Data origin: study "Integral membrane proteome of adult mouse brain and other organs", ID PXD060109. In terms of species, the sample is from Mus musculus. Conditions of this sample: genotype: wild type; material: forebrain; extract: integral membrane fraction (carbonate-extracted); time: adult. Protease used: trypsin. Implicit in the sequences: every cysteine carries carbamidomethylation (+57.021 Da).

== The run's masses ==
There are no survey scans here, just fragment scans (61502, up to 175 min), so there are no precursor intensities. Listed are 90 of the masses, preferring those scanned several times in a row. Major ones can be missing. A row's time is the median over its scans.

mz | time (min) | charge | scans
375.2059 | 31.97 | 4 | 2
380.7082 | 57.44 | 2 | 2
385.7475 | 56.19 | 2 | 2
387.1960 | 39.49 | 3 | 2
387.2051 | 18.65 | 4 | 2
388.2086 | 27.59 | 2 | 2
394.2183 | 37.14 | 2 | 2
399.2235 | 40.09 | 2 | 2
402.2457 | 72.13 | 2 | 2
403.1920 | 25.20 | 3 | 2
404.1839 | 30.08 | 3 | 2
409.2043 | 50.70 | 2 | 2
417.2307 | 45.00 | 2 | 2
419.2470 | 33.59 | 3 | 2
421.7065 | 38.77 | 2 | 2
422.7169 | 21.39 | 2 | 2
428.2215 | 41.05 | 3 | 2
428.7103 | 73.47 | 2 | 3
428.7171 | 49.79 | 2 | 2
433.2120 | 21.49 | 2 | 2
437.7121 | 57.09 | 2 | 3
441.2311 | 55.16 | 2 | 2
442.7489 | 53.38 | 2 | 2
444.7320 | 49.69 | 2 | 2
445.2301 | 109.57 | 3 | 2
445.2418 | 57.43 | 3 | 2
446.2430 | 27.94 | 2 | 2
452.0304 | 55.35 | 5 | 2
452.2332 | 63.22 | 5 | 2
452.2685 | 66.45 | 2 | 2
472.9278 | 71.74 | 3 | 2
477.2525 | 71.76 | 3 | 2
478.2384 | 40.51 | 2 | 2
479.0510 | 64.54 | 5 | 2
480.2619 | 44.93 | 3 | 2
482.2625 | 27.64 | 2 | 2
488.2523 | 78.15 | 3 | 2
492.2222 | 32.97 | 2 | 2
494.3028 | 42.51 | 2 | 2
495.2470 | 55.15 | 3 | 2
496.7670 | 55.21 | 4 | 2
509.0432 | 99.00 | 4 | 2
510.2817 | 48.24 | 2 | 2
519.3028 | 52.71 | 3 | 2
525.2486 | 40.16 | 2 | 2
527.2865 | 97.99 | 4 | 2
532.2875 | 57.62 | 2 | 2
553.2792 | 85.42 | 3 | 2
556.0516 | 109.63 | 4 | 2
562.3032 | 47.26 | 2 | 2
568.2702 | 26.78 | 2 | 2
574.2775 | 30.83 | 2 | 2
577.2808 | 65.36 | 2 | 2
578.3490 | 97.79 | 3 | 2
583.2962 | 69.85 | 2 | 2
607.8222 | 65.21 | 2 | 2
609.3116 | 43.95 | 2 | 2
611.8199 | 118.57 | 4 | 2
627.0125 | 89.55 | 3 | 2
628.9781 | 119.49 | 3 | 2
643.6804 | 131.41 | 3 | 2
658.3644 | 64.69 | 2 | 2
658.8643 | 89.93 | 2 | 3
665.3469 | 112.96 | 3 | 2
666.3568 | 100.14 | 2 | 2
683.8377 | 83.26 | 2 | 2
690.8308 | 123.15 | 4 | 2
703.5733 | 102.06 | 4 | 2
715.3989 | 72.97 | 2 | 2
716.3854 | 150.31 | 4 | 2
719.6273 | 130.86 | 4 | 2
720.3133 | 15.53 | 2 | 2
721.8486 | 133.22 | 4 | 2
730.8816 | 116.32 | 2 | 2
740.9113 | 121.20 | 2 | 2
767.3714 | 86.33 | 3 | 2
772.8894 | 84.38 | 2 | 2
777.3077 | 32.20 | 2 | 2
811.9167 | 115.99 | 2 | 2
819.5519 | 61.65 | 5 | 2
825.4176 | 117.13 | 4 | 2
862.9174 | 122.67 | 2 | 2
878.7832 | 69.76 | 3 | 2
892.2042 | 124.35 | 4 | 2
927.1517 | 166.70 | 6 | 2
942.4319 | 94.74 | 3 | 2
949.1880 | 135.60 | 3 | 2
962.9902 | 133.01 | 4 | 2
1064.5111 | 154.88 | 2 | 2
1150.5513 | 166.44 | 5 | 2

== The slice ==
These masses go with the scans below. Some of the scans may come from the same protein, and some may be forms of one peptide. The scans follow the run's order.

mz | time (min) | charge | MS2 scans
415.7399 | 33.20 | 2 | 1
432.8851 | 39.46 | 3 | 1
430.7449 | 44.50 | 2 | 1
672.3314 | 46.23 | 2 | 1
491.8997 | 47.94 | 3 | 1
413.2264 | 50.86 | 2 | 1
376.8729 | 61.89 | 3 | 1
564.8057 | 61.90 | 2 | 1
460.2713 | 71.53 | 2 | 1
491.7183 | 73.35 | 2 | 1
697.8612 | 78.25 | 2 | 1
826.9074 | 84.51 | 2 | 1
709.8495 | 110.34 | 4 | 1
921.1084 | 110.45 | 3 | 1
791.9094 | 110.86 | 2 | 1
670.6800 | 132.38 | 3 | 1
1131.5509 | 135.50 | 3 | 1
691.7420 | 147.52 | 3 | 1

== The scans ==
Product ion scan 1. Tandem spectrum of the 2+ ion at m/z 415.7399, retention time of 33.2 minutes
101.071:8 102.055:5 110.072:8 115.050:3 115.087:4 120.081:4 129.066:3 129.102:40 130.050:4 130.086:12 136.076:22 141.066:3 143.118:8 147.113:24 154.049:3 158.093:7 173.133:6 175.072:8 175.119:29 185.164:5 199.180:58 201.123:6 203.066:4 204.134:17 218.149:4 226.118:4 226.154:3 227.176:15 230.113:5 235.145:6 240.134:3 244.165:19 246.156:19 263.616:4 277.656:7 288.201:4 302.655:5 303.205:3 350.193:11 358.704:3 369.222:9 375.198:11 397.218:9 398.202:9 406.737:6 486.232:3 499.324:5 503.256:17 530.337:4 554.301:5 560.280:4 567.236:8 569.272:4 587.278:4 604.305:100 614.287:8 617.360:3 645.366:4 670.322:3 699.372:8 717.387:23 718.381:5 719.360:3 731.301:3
Fragment assignments: y1 (175.119); y2 (246.156); y3 (375.198); y4 (503.256); y5 (604.305); y5++ (302.655); y6 (717.387); b2 (227.176); y1-NH3 (158.093); y4-NH3 (486.232); y5-NH3 (587.278); y6-H2O (699.372); y6-H2O++ (350.193); a2 (199.180); precursor-H2O++ (406.737); int(TQ) (230.113); Q immonium (101.071); E immonium (102.055)
Peptide: LLTQEAR
Certainty: 0.99
Other contenders: -

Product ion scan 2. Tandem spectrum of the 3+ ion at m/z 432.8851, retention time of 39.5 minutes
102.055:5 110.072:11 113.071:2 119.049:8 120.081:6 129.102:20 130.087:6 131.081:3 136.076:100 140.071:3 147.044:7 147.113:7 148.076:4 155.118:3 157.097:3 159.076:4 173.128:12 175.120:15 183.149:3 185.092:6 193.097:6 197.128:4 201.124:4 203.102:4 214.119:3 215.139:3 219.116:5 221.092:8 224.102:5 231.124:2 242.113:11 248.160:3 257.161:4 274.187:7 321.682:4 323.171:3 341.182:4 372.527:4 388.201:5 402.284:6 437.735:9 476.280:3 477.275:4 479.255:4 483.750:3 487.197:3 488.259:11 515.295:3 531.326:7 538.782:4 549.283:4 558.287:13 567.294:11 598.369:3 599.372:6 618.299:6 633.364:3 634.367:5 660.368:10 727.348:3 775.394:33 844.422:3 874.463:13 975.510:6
Fragment assignments: y1 (175.120); y2 (274.187); y3 (402.284); y4 (531.326); y5 (660.368); y6 (775.394); y6++ (388.201); y7 (874.463); y7++ (437.735); y8 (975.510); y8++ (488.259); y9++ (538.782); y10++ (567.294); b2 (221.092); y2-NH3 (257.161); y5-H2O++ (321.682); y8-H2O++ (479.255); y10-H2O++ (558.287); a2 (193.097); int(GT-CO) (131.081); int(GT) (159.076); int(TV-CO) (173.128); int(TT-H2O) (185.092); int(TV) (201.124); int(TT) (203.102); E immonium (102.055); Y immonium (136.076)
Peptide: YGTTVDEEKVR
Certainty: 0.99
Other contenders: -

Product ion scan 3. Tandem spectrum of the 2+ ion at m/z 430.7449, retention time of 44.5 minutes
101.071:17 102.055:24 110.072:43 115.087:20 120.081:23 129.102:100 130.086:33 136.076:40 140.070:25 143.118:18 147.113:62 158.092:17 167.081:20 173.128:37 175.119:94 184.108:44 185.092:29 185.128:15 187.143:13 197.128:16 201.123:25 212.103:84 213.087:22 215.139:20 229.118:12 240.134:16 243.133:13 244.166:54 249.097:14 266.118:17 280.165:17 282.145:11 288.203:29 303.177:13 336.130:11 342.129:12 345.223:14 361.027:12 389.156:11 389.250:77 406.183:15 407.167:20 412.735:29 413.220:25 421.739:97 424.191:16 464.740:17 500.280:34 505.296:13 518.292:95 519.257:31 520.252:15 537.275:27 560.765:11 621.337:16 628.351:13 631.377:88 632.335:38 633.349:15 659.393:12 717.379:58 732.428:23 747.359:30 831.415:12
Fragment assignments: y1 (175.119); y2 (288.203); y3 (389.250); y4 (518.292); y5 (631.377); y6 (732.428); y1-NH3 (158.092); y4-H2O (500.280); b2-H2O (212.103); b2-NH3 (213.087); a1 (101.071); precursor-H2O++ (421.739); E immonium (102.055)
Peptide: QTLETIR
Certainty: 0.99
Other contenders: -

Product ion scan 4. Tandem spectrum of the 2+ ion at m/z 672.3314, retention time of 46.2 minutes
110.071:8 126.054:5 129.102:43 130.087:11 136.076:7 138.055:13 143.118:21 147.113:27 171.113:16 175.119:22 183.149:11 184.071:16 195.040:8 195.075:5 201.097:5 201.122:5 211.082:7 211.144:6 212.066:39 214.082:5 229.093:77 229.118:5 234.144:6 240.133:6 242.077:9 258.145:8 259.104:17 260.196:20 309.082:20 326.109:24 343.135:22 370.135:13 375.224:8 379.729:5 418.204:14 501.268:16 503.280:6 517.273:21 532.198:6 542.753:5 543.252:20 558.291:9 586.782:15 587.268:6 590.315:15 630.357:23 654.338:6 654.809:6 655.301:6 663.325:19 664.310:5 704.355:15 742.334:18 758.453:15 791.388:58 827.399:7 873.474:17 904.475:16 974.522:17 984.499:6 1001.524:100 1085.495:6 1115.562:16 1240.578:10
Fragment assignments: y1 (147.113); y2 (260.196); y3 (375.224); y4 (503.280); y5 (590.315); y6 (704.355); y7 (791.388); y8 (904.475); y9 (1001.524); y9++ (501.268); y10 (1115.562); y10++ (558.291); b2 (229.093); b3 (343.135); y1-H2O (129.102); y1-NH3 (130.087); y9-NH3 (984.499); b2-H2O (211.082); b2-NH3 (212.066); b3-NH3 (326.109); a2 (201.097); precursor-H2O++ (663.325); int(PI-CO) (183.149); int(IS) (201.122); int(PI) (211.144); int(DI) (229.118)
Peptide: NNNPISNSQDIK
Certainty: 0.99
Other contenders: -

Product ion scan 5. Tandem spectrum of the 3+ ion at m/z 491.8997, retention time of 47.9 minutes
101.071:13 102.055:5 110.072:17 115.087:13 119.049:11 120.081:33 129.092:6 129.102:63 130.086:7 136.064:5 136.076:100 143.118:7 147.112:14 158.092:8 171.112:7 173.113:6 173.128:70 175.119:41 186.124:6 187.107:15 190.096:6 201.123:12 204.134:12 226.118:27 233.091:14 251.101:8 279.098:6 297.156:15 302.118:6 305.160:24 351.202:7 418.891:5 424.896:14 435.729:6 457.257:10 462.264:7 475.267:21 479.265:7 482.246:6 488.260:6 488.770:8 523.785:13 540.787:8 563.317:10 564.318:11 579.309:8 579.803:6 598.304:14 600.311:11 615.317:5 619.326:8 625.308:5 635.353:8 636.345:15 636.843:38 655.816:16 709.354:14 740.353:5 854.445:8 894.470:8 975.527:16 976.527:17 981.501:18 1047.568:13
Fragment assignments: y1 (147.112); y2 (204.134); y3 (351.202); y4 (479.265); y6 (709.354); y8 (894.470); y9 (981.501); y10++ (540.787); y11++ (598.304); y12++ (655.816); b2 (279.098); y1-H2O (129.102); y1-NH3 (130.086); y2-H2O (186.124); y2-NH3 (187.107); y9-H2O++ (482.246); a2 (251.101); Q immonium (101.071); E immonium (102.055); F immonium (120.081); Y immonium (136.076)
Peptide: YDDVSGKTEQFGK
Certainty: 0.99
Other contenders: -

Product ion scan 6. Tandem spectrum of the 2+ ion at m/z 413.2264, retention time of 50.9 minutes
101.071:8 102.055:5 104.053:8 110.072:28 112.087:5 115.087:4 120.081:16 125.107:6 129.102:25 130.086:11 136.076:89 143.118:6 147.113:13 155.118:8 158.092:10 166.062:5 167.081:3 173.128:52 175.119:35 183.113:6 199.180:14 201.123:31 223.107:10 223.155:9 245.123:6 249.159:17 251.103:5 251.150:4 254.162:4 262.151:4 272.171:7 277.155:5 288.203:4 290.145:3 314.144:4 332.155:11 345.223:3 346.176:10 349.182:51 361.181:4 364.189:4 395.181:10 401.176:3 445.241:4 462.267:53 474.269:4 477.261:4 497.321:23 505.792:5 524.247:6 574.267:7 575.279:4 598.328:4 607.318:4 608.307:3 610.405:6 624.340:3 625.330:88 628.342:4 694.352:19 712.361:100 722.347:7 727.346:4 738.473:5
Fragment assignments: y1 (175.119); y2 (262.151); y3 (349.182); y4 (462.267); y5 (625.330); y6 (712.361); b2 (201.123); b3 (364.189); y1-NH3 (158.092); y2-NH3 (245.123); y3-NH3 (332.155); y4-NH3 (445.241); y5-H2O (607.318); y5-NH3 (608.307); y6-H2O (694.352); b2-H2O (183.113); b3-H2O (346.176); a2 (173.128); int(SY-CO) (223.107); int(YL-CO) (249.159); int(SY) (251.103); int(YL) (277.155); R-NH3 immonium (112.087); Y immonium (136.076)
Peptide: LSYLSSR
Certainty: 0.99
Other contenders: -

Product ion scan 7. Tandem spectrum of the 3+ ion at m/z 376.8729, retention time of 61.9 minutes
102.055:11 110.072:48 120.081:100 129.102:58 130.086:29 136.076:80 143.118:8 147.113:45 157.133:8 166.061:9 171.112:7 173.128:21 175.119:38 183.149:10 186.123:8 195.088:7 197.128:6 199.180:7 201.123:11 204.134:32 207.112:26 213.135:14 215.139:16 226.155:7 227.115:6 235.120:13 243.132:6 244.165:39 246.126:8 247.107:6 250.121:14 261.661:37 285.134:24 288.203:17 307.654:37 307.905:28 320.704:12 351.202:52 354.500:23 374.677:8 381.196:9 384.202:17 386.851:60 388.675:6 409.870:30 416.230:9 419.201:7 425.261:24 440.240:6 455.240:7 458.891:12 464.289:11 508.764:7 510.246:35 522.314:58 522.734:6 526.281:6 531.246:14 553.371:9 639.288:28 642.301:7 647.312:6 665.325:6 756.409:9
Fragment assignments: y1 (147.113); y2 (204.134); y3 (351.202); y4 (464.289); b7 (665.325); y1-H2O (129.102); y1-NH3 (130.086); y2-H2O (186.123); b4-H2O (416.230); b7-H2O (647.312); b8-NH3++ (381.196); F immonium (120.081)
Peptide: KFASSGSIFGK
Certainty: 0.90
Other contenders: -
Probable second peptide in the scan: SRHEEHERPPFVAYPHLR, charge 6, m/z 377.03; its peaks: y1 (175.119); y2 (288.203); y3 (425.261); b4 (510.246); y4 (522.314); b5 (639.288)

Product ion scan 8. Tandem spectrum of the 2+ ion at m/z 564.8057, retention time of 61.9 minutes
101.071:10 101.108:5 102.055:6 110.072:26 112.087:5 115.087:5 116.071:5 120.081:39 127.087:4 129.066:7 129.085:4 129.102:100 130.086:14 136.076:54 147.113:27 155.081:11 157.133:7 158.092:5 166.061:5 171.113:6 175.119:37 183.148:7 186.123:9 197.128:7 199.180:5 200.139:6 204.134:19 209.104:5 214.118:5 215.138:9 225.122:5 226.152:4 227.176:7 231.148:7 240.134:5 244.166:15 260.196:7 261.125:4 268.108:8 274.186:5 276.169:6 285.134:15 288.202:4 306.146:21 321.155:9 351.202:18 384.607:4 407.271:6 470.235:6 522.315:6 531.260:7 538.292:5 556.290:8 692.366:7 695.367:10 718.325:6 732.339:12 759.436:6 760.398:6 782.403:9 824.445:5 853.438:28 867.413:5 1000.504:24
The same neutral mass as scan 7, at another charge and at about the same time. The peaks in common include scan 7's y1, y2 and y3.
Fragment assignments: y1 (147.113); y2 (204.134); y3 (351.202); y7 (695.367); y8 (782.403); y9 (853.438); y10 (1000.504); b2 (276.169); y1-H2O (129.102); y1-NH3 (130.086); y2-H2O (186.123); b8-H2O (760.398); a1 (101.108); precursor-NH3++ (556.290); int(FAS) (306.146); F immonium (120.081)
Peptide: KFASSGSIFGK
Certainty: 0.99
Other contenders: -

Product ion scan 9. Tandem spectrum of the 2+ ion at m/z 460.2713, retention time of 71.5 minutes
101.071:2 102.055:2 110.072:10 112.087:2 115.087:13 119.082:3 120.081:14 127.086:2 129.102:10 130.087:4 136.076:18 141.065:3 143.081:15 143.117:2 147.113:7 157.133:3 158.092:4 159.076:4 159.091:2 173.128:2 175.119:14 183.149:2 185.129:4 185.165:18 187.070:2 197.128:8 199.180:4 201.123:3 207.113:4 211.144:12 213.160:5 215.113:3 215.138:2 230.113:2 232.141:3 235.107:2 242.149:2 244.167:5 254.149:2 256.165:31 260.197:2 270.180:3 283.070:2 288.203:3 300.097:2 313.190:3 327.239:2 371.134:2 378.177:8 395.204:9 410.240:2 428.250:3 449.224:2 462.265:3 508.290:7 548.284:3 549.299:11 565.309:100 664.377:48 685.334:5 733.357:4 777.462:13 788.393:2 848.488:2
Fragment assignments: y1 (175.119); y2 (232.141); y3 (395.204); y4 (508.290); y5 (565.309); y6 (664.377); y7 (777.462); b2 (143.081); b3 (256.165); y1-NH3 (158.092); y2-NH3 (215.113); y3-NH3 (378.177); y5-NH3 (548.284); a2 (115.087); int(AL-CO) (157.133); int(AL) (185.129); int(LV-CO) (185.165); int(LV) (213.160); int(LVG) (270.180); R-NH3 immonium (112.087); Y immonium (136.076)
Peptide: AALVGIYGR
Certainty: 0.99
Other contenders: -

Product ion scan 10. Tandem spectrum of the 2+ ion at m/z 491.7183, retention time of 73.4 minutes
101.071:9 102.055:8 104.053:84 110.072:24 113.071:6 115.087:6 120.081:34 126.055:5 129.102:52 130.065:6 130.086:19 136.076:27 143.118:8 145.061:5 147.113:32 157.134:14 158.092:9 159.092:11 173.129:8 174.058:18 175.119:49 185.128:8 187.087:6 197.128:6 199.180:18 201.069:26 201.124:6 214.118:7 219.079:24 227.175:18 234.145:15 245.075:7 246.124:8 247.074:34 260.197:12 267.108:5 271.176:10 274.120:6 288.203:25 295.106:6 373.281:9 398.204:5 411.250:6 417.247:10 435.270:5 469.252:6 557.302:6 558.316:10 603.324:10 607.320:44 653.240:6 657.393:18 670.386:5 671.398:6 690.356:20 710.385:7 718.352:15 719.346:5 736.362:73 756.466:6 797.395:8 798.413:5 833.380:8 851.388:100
Fragment assignments: y1 (175.119); y2 (288.203); y3 (435.270); y5 (607.320); y6 (736.362); y7 (851.388); b2 (247.074); y1-NH3 (158.092); y2-NH3 (271.176); y6-H2O (718.352); y7-H2O (833.380); a2 (219.079); int(DE) (245.075); E immonium (102.055); M immonium (104.053); F immonium (120.081)
Peptide: MDEDGFLR
Certainty: 0.99
Other contenders: -

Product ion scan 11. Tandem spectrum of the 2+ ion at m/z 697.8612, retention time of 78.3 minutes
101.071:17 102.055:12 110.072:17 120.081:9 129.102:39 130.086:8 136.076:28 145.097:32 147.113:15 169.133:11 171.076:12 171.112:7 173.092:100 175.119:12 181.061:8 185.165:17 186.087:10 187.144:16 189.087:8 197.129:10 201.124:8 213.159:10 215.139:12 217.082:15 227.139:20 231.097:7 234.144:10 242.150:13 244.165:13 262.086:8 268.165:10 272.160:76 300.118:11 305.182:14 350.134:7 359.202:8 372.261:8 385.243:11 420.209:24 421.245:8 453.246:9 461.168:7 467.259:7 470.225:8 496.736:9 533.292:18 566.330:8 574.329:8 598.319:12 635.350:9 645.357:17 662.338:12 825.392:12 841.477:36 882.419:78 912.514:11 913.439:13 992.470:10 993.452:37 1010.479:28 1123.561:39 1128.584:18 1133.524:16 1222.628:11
Fragment assignments: y1 (147.113); y2 (234.144); y3 (305.182); y4 (420.209); y5 (533.292); y6 (662.338); y7 (825.392); y8 (882.419); y9 (1010.479); y10 (1123.561); y11 (1222.628); b2 (173.092); b3 (272.160); b4 (385.243); y1-H2O (129.102); y1-NH3 (130.086); y9-H2O (992.470); y9-NH3 (993.452); y9-H2O++ (496.736); a2 (145.097); a3 (244.165); int(AV) (171.112); int(VL-CO) (185.165); int(QG) (186.087); int(VL) (213.159); int(LQ) (242.150); int(GYE) (350.134); Q immonium (101.071); E immonium (102.055); Y immonium (136.076)
Peptide: TAVLQGYEIDASK
Certainty: 0.99
Other contenders: -

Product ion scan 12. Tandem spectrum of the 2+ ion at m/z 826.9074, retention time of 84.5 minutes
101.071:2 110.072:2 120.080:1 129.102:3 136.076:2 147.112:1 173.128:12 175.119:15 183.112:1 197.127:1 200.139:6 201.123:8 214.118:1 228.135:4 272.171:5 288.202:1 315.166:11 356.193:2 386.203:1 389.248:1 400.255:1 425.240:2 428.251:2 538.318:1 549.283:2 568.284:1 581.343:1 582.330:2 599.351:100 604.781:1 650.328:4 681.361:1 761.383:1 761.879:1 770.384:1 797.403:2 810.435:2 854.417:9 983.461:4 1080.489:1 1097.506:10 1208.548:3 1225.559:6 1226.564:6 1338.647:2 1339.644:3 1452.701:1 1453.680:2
Fragment assignments: y1 (175.119); y2 (288.202); y3 (389.248); y4 (549.283); y5 (650.328); y6 (797.403); y7 (854.417); y8 (983.461); y9 (1097.506); y10 (1225.559); y11 (1338.647); y12 (1452.701); b2 (201.123); b3 (315.166); b4 (428.251); y9-NH3 (1080.489); y10-NH3 (1208.548); b2-H2O (183.112); a2 (173.128); a4 (400.255); int(NLQ) (356.193); Q immonium (101.071); F immonium (120.080); y10 iso1 (1226.564); y11 iso1 (1339.644)
Peptide: TVNLQNEGFTCTIR
Certainty: 0.99
Other contenders: -

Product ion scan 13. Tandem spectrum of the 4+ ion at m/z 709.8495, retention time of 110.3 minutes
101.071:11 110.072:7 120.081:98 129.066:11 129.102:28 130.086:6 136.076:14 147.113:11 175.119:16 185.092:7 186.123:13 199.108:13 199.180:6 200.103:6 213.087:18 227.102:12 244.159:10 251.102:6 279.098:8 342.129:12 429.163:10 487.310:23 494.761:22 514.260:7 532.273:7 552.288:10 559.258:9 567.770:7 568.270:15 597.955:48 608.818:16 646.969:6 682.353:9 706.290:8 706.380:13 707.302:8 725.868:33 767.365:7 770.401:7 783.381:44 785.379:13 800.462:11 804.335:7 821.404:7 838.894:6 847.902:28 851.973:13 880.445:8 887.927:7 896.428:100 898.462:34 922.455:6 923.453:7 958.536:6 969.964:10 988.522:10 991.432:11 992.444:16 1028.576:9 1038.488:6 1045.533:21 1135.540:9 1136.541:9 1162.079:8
Fragment assignments: y1 (175.119); y3+++ (130.086); y4 (487.310); y4++ (244.159); y9 (988.522); y9++ (494.761); y11++ (608.818); y12++ (682.353); y13++ (725.868); y14++ (783.381); y15++ (847.902); y16++ (896.428); y16+++ (597.955); y17++ (969.964); b2 (129.066); b3 (200.103); b6 (514.260); b9 (785.379); b10 (898.462); b11 (1045.533); y15-H2O++ (838.894); b9-H2O (767.365); b10-H2O (880.445); a2 (101.071); int(PS) (185.092); int(GK) (186.123); int(PE-CO) (199.108); int(PE) (227.102); int(PED) (342.129); int(PEDS) (429.163); int(PSSLF) (532.273); F immonium (120.081)
Peptide: GAAEGKPSSLFPEDSFIDSGEIDVGRR
Certainty: 0.99
Other contenders: -

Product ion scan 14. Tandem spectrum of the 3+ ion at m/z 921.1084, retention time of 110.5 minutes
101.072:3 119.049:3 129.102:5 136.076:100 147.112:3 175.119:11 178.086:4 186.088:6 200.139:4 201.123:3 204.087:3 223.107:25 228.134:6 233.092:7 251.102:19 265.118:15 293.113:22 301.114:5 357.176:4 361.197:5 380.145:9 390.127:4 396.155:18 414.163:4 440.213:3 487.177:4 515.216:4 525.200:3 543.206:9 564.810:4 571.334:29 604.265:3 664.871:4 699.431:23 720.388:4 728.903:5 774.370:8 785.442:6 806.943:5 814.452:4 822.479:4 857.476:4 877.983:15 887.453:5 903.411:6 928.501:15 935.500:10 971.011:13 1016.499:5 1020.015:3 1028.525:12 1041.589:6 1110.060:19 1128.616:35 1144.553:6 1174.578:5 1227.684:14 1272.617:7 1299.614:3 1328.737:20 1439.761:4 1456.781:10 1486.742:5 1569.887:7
Fragment assignments: y1 (175.119); y2 (361.197); y4 (571.334); y5 (699.431); y6 (814.452); y7 (928.501); y8 (1041.589); y9 (1128.616); y9++ (564.810); y10 (1227.684); y11 (1328.737); y11++ (664.871); y12 (1456.781); y12++ (728.903); y13 (1569.887); y13++ (785.442); y15++ (877.983); y16++ (935.500); y17++ (971.011); y18++ (1028.525); y19++ (1110.060); y20++ (1174.578); y22++ (1299.614); b2 (251.102); b3 (414.163); b4 (543.206); y12-NH3 (1439.761); y12-NH3++ (720.388); y18-NH3++ (1020.015); b2-H2O (233.092); b3-H2O (396.155); b4-H2O (525.200); a2 (223.107); a4 (515.216); int(GQ) (186.088); int(TV) (201.123); int(YE-CO) (265.118); int(YE) (293.113); int(DGQ) (301.114); int(SYE) (380.145); Q immonium (101.072); Y immonium (136.076)
Peptide: YSYEYDADGQLQTVSINDKPLWR
Certainty: 0.99
Other contenders: -
Probable second peptide in the scan: NLETLQQELGIEGENR, charge 2, m/z 921.96; its peaks: b2 (228.134); b3 (357.176); y5 (604.265); y7 (774.370); y8 (887.453); y9 (1016.499); y10 (1144.553); y11 (1272.617); y13 (1486.742)

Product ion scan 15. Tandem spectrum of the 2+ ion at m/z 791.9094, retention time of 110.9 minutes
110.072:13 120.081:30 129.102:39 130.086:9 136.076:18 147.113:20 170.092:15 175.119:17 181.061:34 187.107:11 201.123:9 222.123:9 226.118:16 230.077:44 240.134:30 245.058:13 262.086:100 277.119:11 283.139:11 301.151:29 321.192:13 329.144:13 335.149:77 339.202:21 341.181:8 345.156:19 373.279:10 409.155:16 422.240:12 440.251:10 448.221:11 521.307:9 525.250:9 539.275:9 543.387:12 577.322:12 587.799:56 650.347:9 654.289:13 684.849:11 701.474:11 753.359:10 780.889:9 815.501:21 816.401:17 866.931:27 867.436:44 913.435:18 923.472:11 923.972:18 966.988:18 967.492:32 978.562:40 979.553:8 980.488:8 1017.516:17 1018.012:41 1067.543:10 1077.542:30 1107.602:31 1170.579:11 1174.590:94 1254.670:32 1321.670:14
Fragment assignments: y1 (147.113); y3 (373.279); y5 (543.387); y8 (815.501); y9 (978.562); y10 (1107.602); y11 (1254.670); b3 (230.077); b4 (329.144); y1-H2O (129.102); y1-NH3 (130.086); a4 (301.151); F immonium (120.081); Y immonium (136.076)
Peptide: GGDVFEYNSAGLLIK
Certainty: 0.99
Other contenders: -
Probable second peptide in the scan: NM[Oxidation]FPPNLVEACFK, charge 2, m/z 791.87; its peaks: b2 (262.086); b3 (409.155); y4 (525.250); y5 (654.289); y6 (753.359); y8 (980.488); y9 (1077.542); y10 (1174.590)

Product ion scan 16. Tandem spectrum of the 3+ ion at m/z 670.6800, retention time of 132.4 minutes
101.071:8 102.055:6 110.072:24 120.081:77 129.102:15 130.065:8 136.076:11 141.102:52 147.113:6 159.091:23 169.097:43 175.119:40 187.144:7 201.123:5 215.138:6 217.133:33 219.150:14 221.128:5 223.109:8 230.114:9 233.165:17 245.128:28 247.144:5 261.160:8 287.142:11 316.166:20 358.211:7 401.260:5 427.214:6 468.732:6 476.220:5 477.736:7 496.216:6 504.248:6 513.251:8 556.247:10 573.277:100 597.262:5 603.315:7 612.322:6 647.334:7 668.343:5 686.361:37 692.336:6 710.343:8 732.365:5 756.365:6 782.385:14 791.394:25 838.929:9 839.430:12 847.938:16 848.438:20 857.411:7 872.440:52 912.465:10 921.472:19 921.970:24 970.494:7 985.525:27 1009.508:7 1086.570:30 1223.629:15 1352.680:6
Fragment assignments: y1 (175.119); y3 (476.220); y4 (573.277); y4++ (287.142); y5 (686.361); y6 (872.440); y7 (985.525); y8 (1086.570); y9 (1223.629); y9++ (612.322); y10 (1352.680); y12++ (791.394); y13++ (847.938); y14++ (921.472); b2 (169.097); b3 (316.166); b9++ (513.251); y4-NH3 (556.247); y9-H2O++ (603.315); y12-H2O++ (782.385); y13-H2O++ (838.929); y13-NH3++ (839.430); y14-H2O++ (912.465); b9-H2O++ (504.248); a2 (141.102); int(IT-CO) (187.144); int(IT) (215.138); int(PF-CO) (217.133); int(TQ) (230.114); int(FI-CO) (233.165); int(PF) (245.128); int(FI) (261.160); int(PFI) (358.211); int(TQEH) (496.216); Q immonium (101.071); E immonium (102.055); H immonium (110.072); F immonium (120.081); W immonium (159.091); y13++ iso1 (848.438); y14++ iso1 (921.970)
Peptide: APFITQEHTLWLPWDR
Certainty: 0.99
Other contenders: -

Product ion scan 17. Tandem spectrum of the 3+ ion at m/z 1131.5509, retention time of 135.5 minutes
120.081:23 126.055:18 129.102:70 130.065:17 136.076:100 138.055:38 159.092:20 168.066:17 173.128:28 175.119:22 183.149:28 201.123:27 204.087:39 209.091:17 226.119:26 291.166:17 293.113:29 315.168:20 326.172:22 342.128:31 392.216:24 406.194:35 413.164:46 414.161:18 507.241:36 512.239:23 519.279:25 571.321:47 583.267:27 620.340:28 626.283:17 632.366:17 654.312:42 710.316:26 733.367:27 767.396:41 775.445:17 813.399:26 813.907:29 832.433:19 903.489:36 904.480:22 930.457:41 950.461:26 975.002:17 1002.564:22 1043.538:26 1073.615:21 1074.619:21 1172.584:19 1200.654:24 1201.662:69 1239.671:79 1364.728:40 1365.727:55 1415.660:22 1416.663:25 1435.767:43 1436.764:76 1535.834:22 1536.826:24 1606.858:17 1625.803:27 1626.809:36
Fragment assignments: y3 (291.166); y4 (392.216); y5 (507.241); y6 (654.312); y7 (767.396); y8 (930.457); y9 (1043.538); y10 (1172.584); y12 (1415.660); y14 (1625.803); y14++ (813.399); y1-H2O (129.102); b2-NH3 (226.119); int(PID) (326.172); F immonium (120.081); Y immonium (136.076); y14++ iso1 (813.907); y12 iso1 (1416.663); y14 iso1 (1626.809)
Peptide: NKPFLNTQNMYELSSPIDQELYLFDTSGK
Certainty: 0.90
Other contenders: -
Probable second peptide in the scan: SINPDEAVAYGAAVQAAILSGDK, charge 2, m/z 1130.58; its peaks: b2 (201.123); b3 (315.168); y4 (406.194); y5 (519.279); y6 (632.366); y13 (1200.654)

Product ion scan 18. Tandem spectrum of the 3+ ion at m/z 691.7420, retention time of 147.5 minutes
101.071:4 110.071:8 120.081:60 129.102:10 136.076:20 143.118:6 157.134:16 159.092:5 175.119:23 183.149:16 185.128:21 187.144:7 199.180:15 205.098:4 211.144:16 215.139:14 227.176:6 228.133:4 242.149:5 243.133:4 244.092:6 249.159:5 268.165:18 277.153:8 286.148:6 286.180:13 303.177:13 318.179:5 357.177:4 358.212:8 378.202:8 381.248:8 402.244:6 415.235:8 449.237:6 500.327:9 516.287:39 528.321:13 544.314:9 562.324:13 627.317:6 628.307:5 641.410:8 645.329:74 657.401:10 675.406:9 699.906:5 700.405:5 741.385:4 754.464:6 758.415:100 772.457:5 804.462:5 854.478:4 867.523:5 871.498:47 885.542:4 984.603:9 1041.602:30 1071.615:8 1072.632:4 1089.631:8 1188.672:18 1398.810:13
Fragment assignments: y1 (175.119); y2 (303.177); y3 (402.244); y4 (516.287); y5 (645.329); y6 (758.415); y7 (871.498); y9 (1041.602); y10 (1188.672); y12 (1398.810); y12++ (699.906); b2 (185.128); b3 (286.180); b5 (562.324); b6 (675.406); b7 (772.457); b8 (885.542); b10 (1089.631); y2-NH3 (286.148); y5-H2O (627.317); y5-NH3 (628.307); y6-NH3 (741.385); y7-NH3 (854.478); b3-H2O (268.165); b4-H2O (381.248); b5-H2O (544.314); b6-H2O (657.401); b8-H2O (867.523); b10-H2O (1071.615); a2 (157.134); int(LP-CO) (183.149); int(TL-CO) (187.144); int(LL-CO) (199.180); int(FG) (205.098); int(LP) (211.144); int(TL) (215.139); int(LL) (227.176); int(VQ) (228.133); int(IE) (243.133); int(EN) (244.092); int(LY-CO) (249.159); int(LY) (277.153); int(LFG) (318.179); int(IEN) (357.177); int(PLF) (358.212); int(TLY) (378.202); int(PLFG) (415.235); int(ATLY) (449.237); int(PLFGL) (528.321); Q immonium (101.071); F immonium (120.081); Y immonium (136.076); y12++ iso1 (700.405)
Peptide: IATLYLPLFGLLIENVQR
Certainty: 0.99
Other contenders: -

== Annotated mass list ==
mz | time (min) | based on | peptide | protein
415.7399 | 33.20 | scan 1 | LLTQEAR | Tenm4
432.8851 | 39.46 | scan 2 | YGTTVDEEKVR | Tenm4
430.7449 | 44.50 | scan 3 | QTLETIR | Tenm4
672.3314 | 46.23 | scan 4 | NNNPISNSQDIK | Tenm4
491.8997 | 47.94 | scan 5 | YDDVSGKTEQFGK | Tenm4
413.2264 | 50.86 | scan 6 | LSYLSSR | Tenm4 (or a close relative)
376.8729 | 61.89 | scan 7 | KFASSGSIFGK | Tenm4
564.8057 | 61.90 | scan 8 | KFASSGSIFGK | Tenm4
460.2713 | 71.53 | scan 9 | AALVGIYGR | Tenm4
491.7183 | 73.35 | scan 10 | MDEDGFLR | Tenm4 (or a close relative)
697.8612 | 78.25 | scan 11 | TAVLQGYEIDASK | Tenm4
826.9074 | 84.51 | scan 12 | TVNLQNEGFTCTIR | Tenm4
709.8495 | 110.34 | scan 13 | GAAEGKPSSLFPEDSFIDSGEIDVGRR | Tenm4
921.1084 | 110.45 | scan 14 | YSYEYDADGQLQTVSINDKPLWR | Tenm4
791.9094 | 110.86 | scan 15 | GGDVFEYNSAGLLIK | Tenm4
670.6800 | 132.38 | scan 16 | APFITQEHTLWLPWDR | Tenm4
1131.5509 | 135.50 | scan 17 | NKPFLNTQNMYELSSPIDQELYLFDTSGK | Tenm4
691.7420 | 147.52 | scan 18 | IATLYLPLFGLLIENVQR | Dock9

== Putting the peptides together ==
- Scans 1, 2, 3, 4, 5, 6, 7, 8, 9, 10, 11, 12, 13, 14, 15, 16 and 17: 16 peptides of Teneurin-4 (Tenm4, Q3UHK6). These scans cover residues 417-443, 475-483, 504-510, 979-994, 1063-1069, 1157-1169, 1568-1596, 1966-1972, 2045-2058, 2112-2124, 2194-2216, 2257-2264, 2267-2281, 2456-2467, 2560-2570 and 2681-2691 of its 2771 residues. 2 of the peptides could also come from a close relative.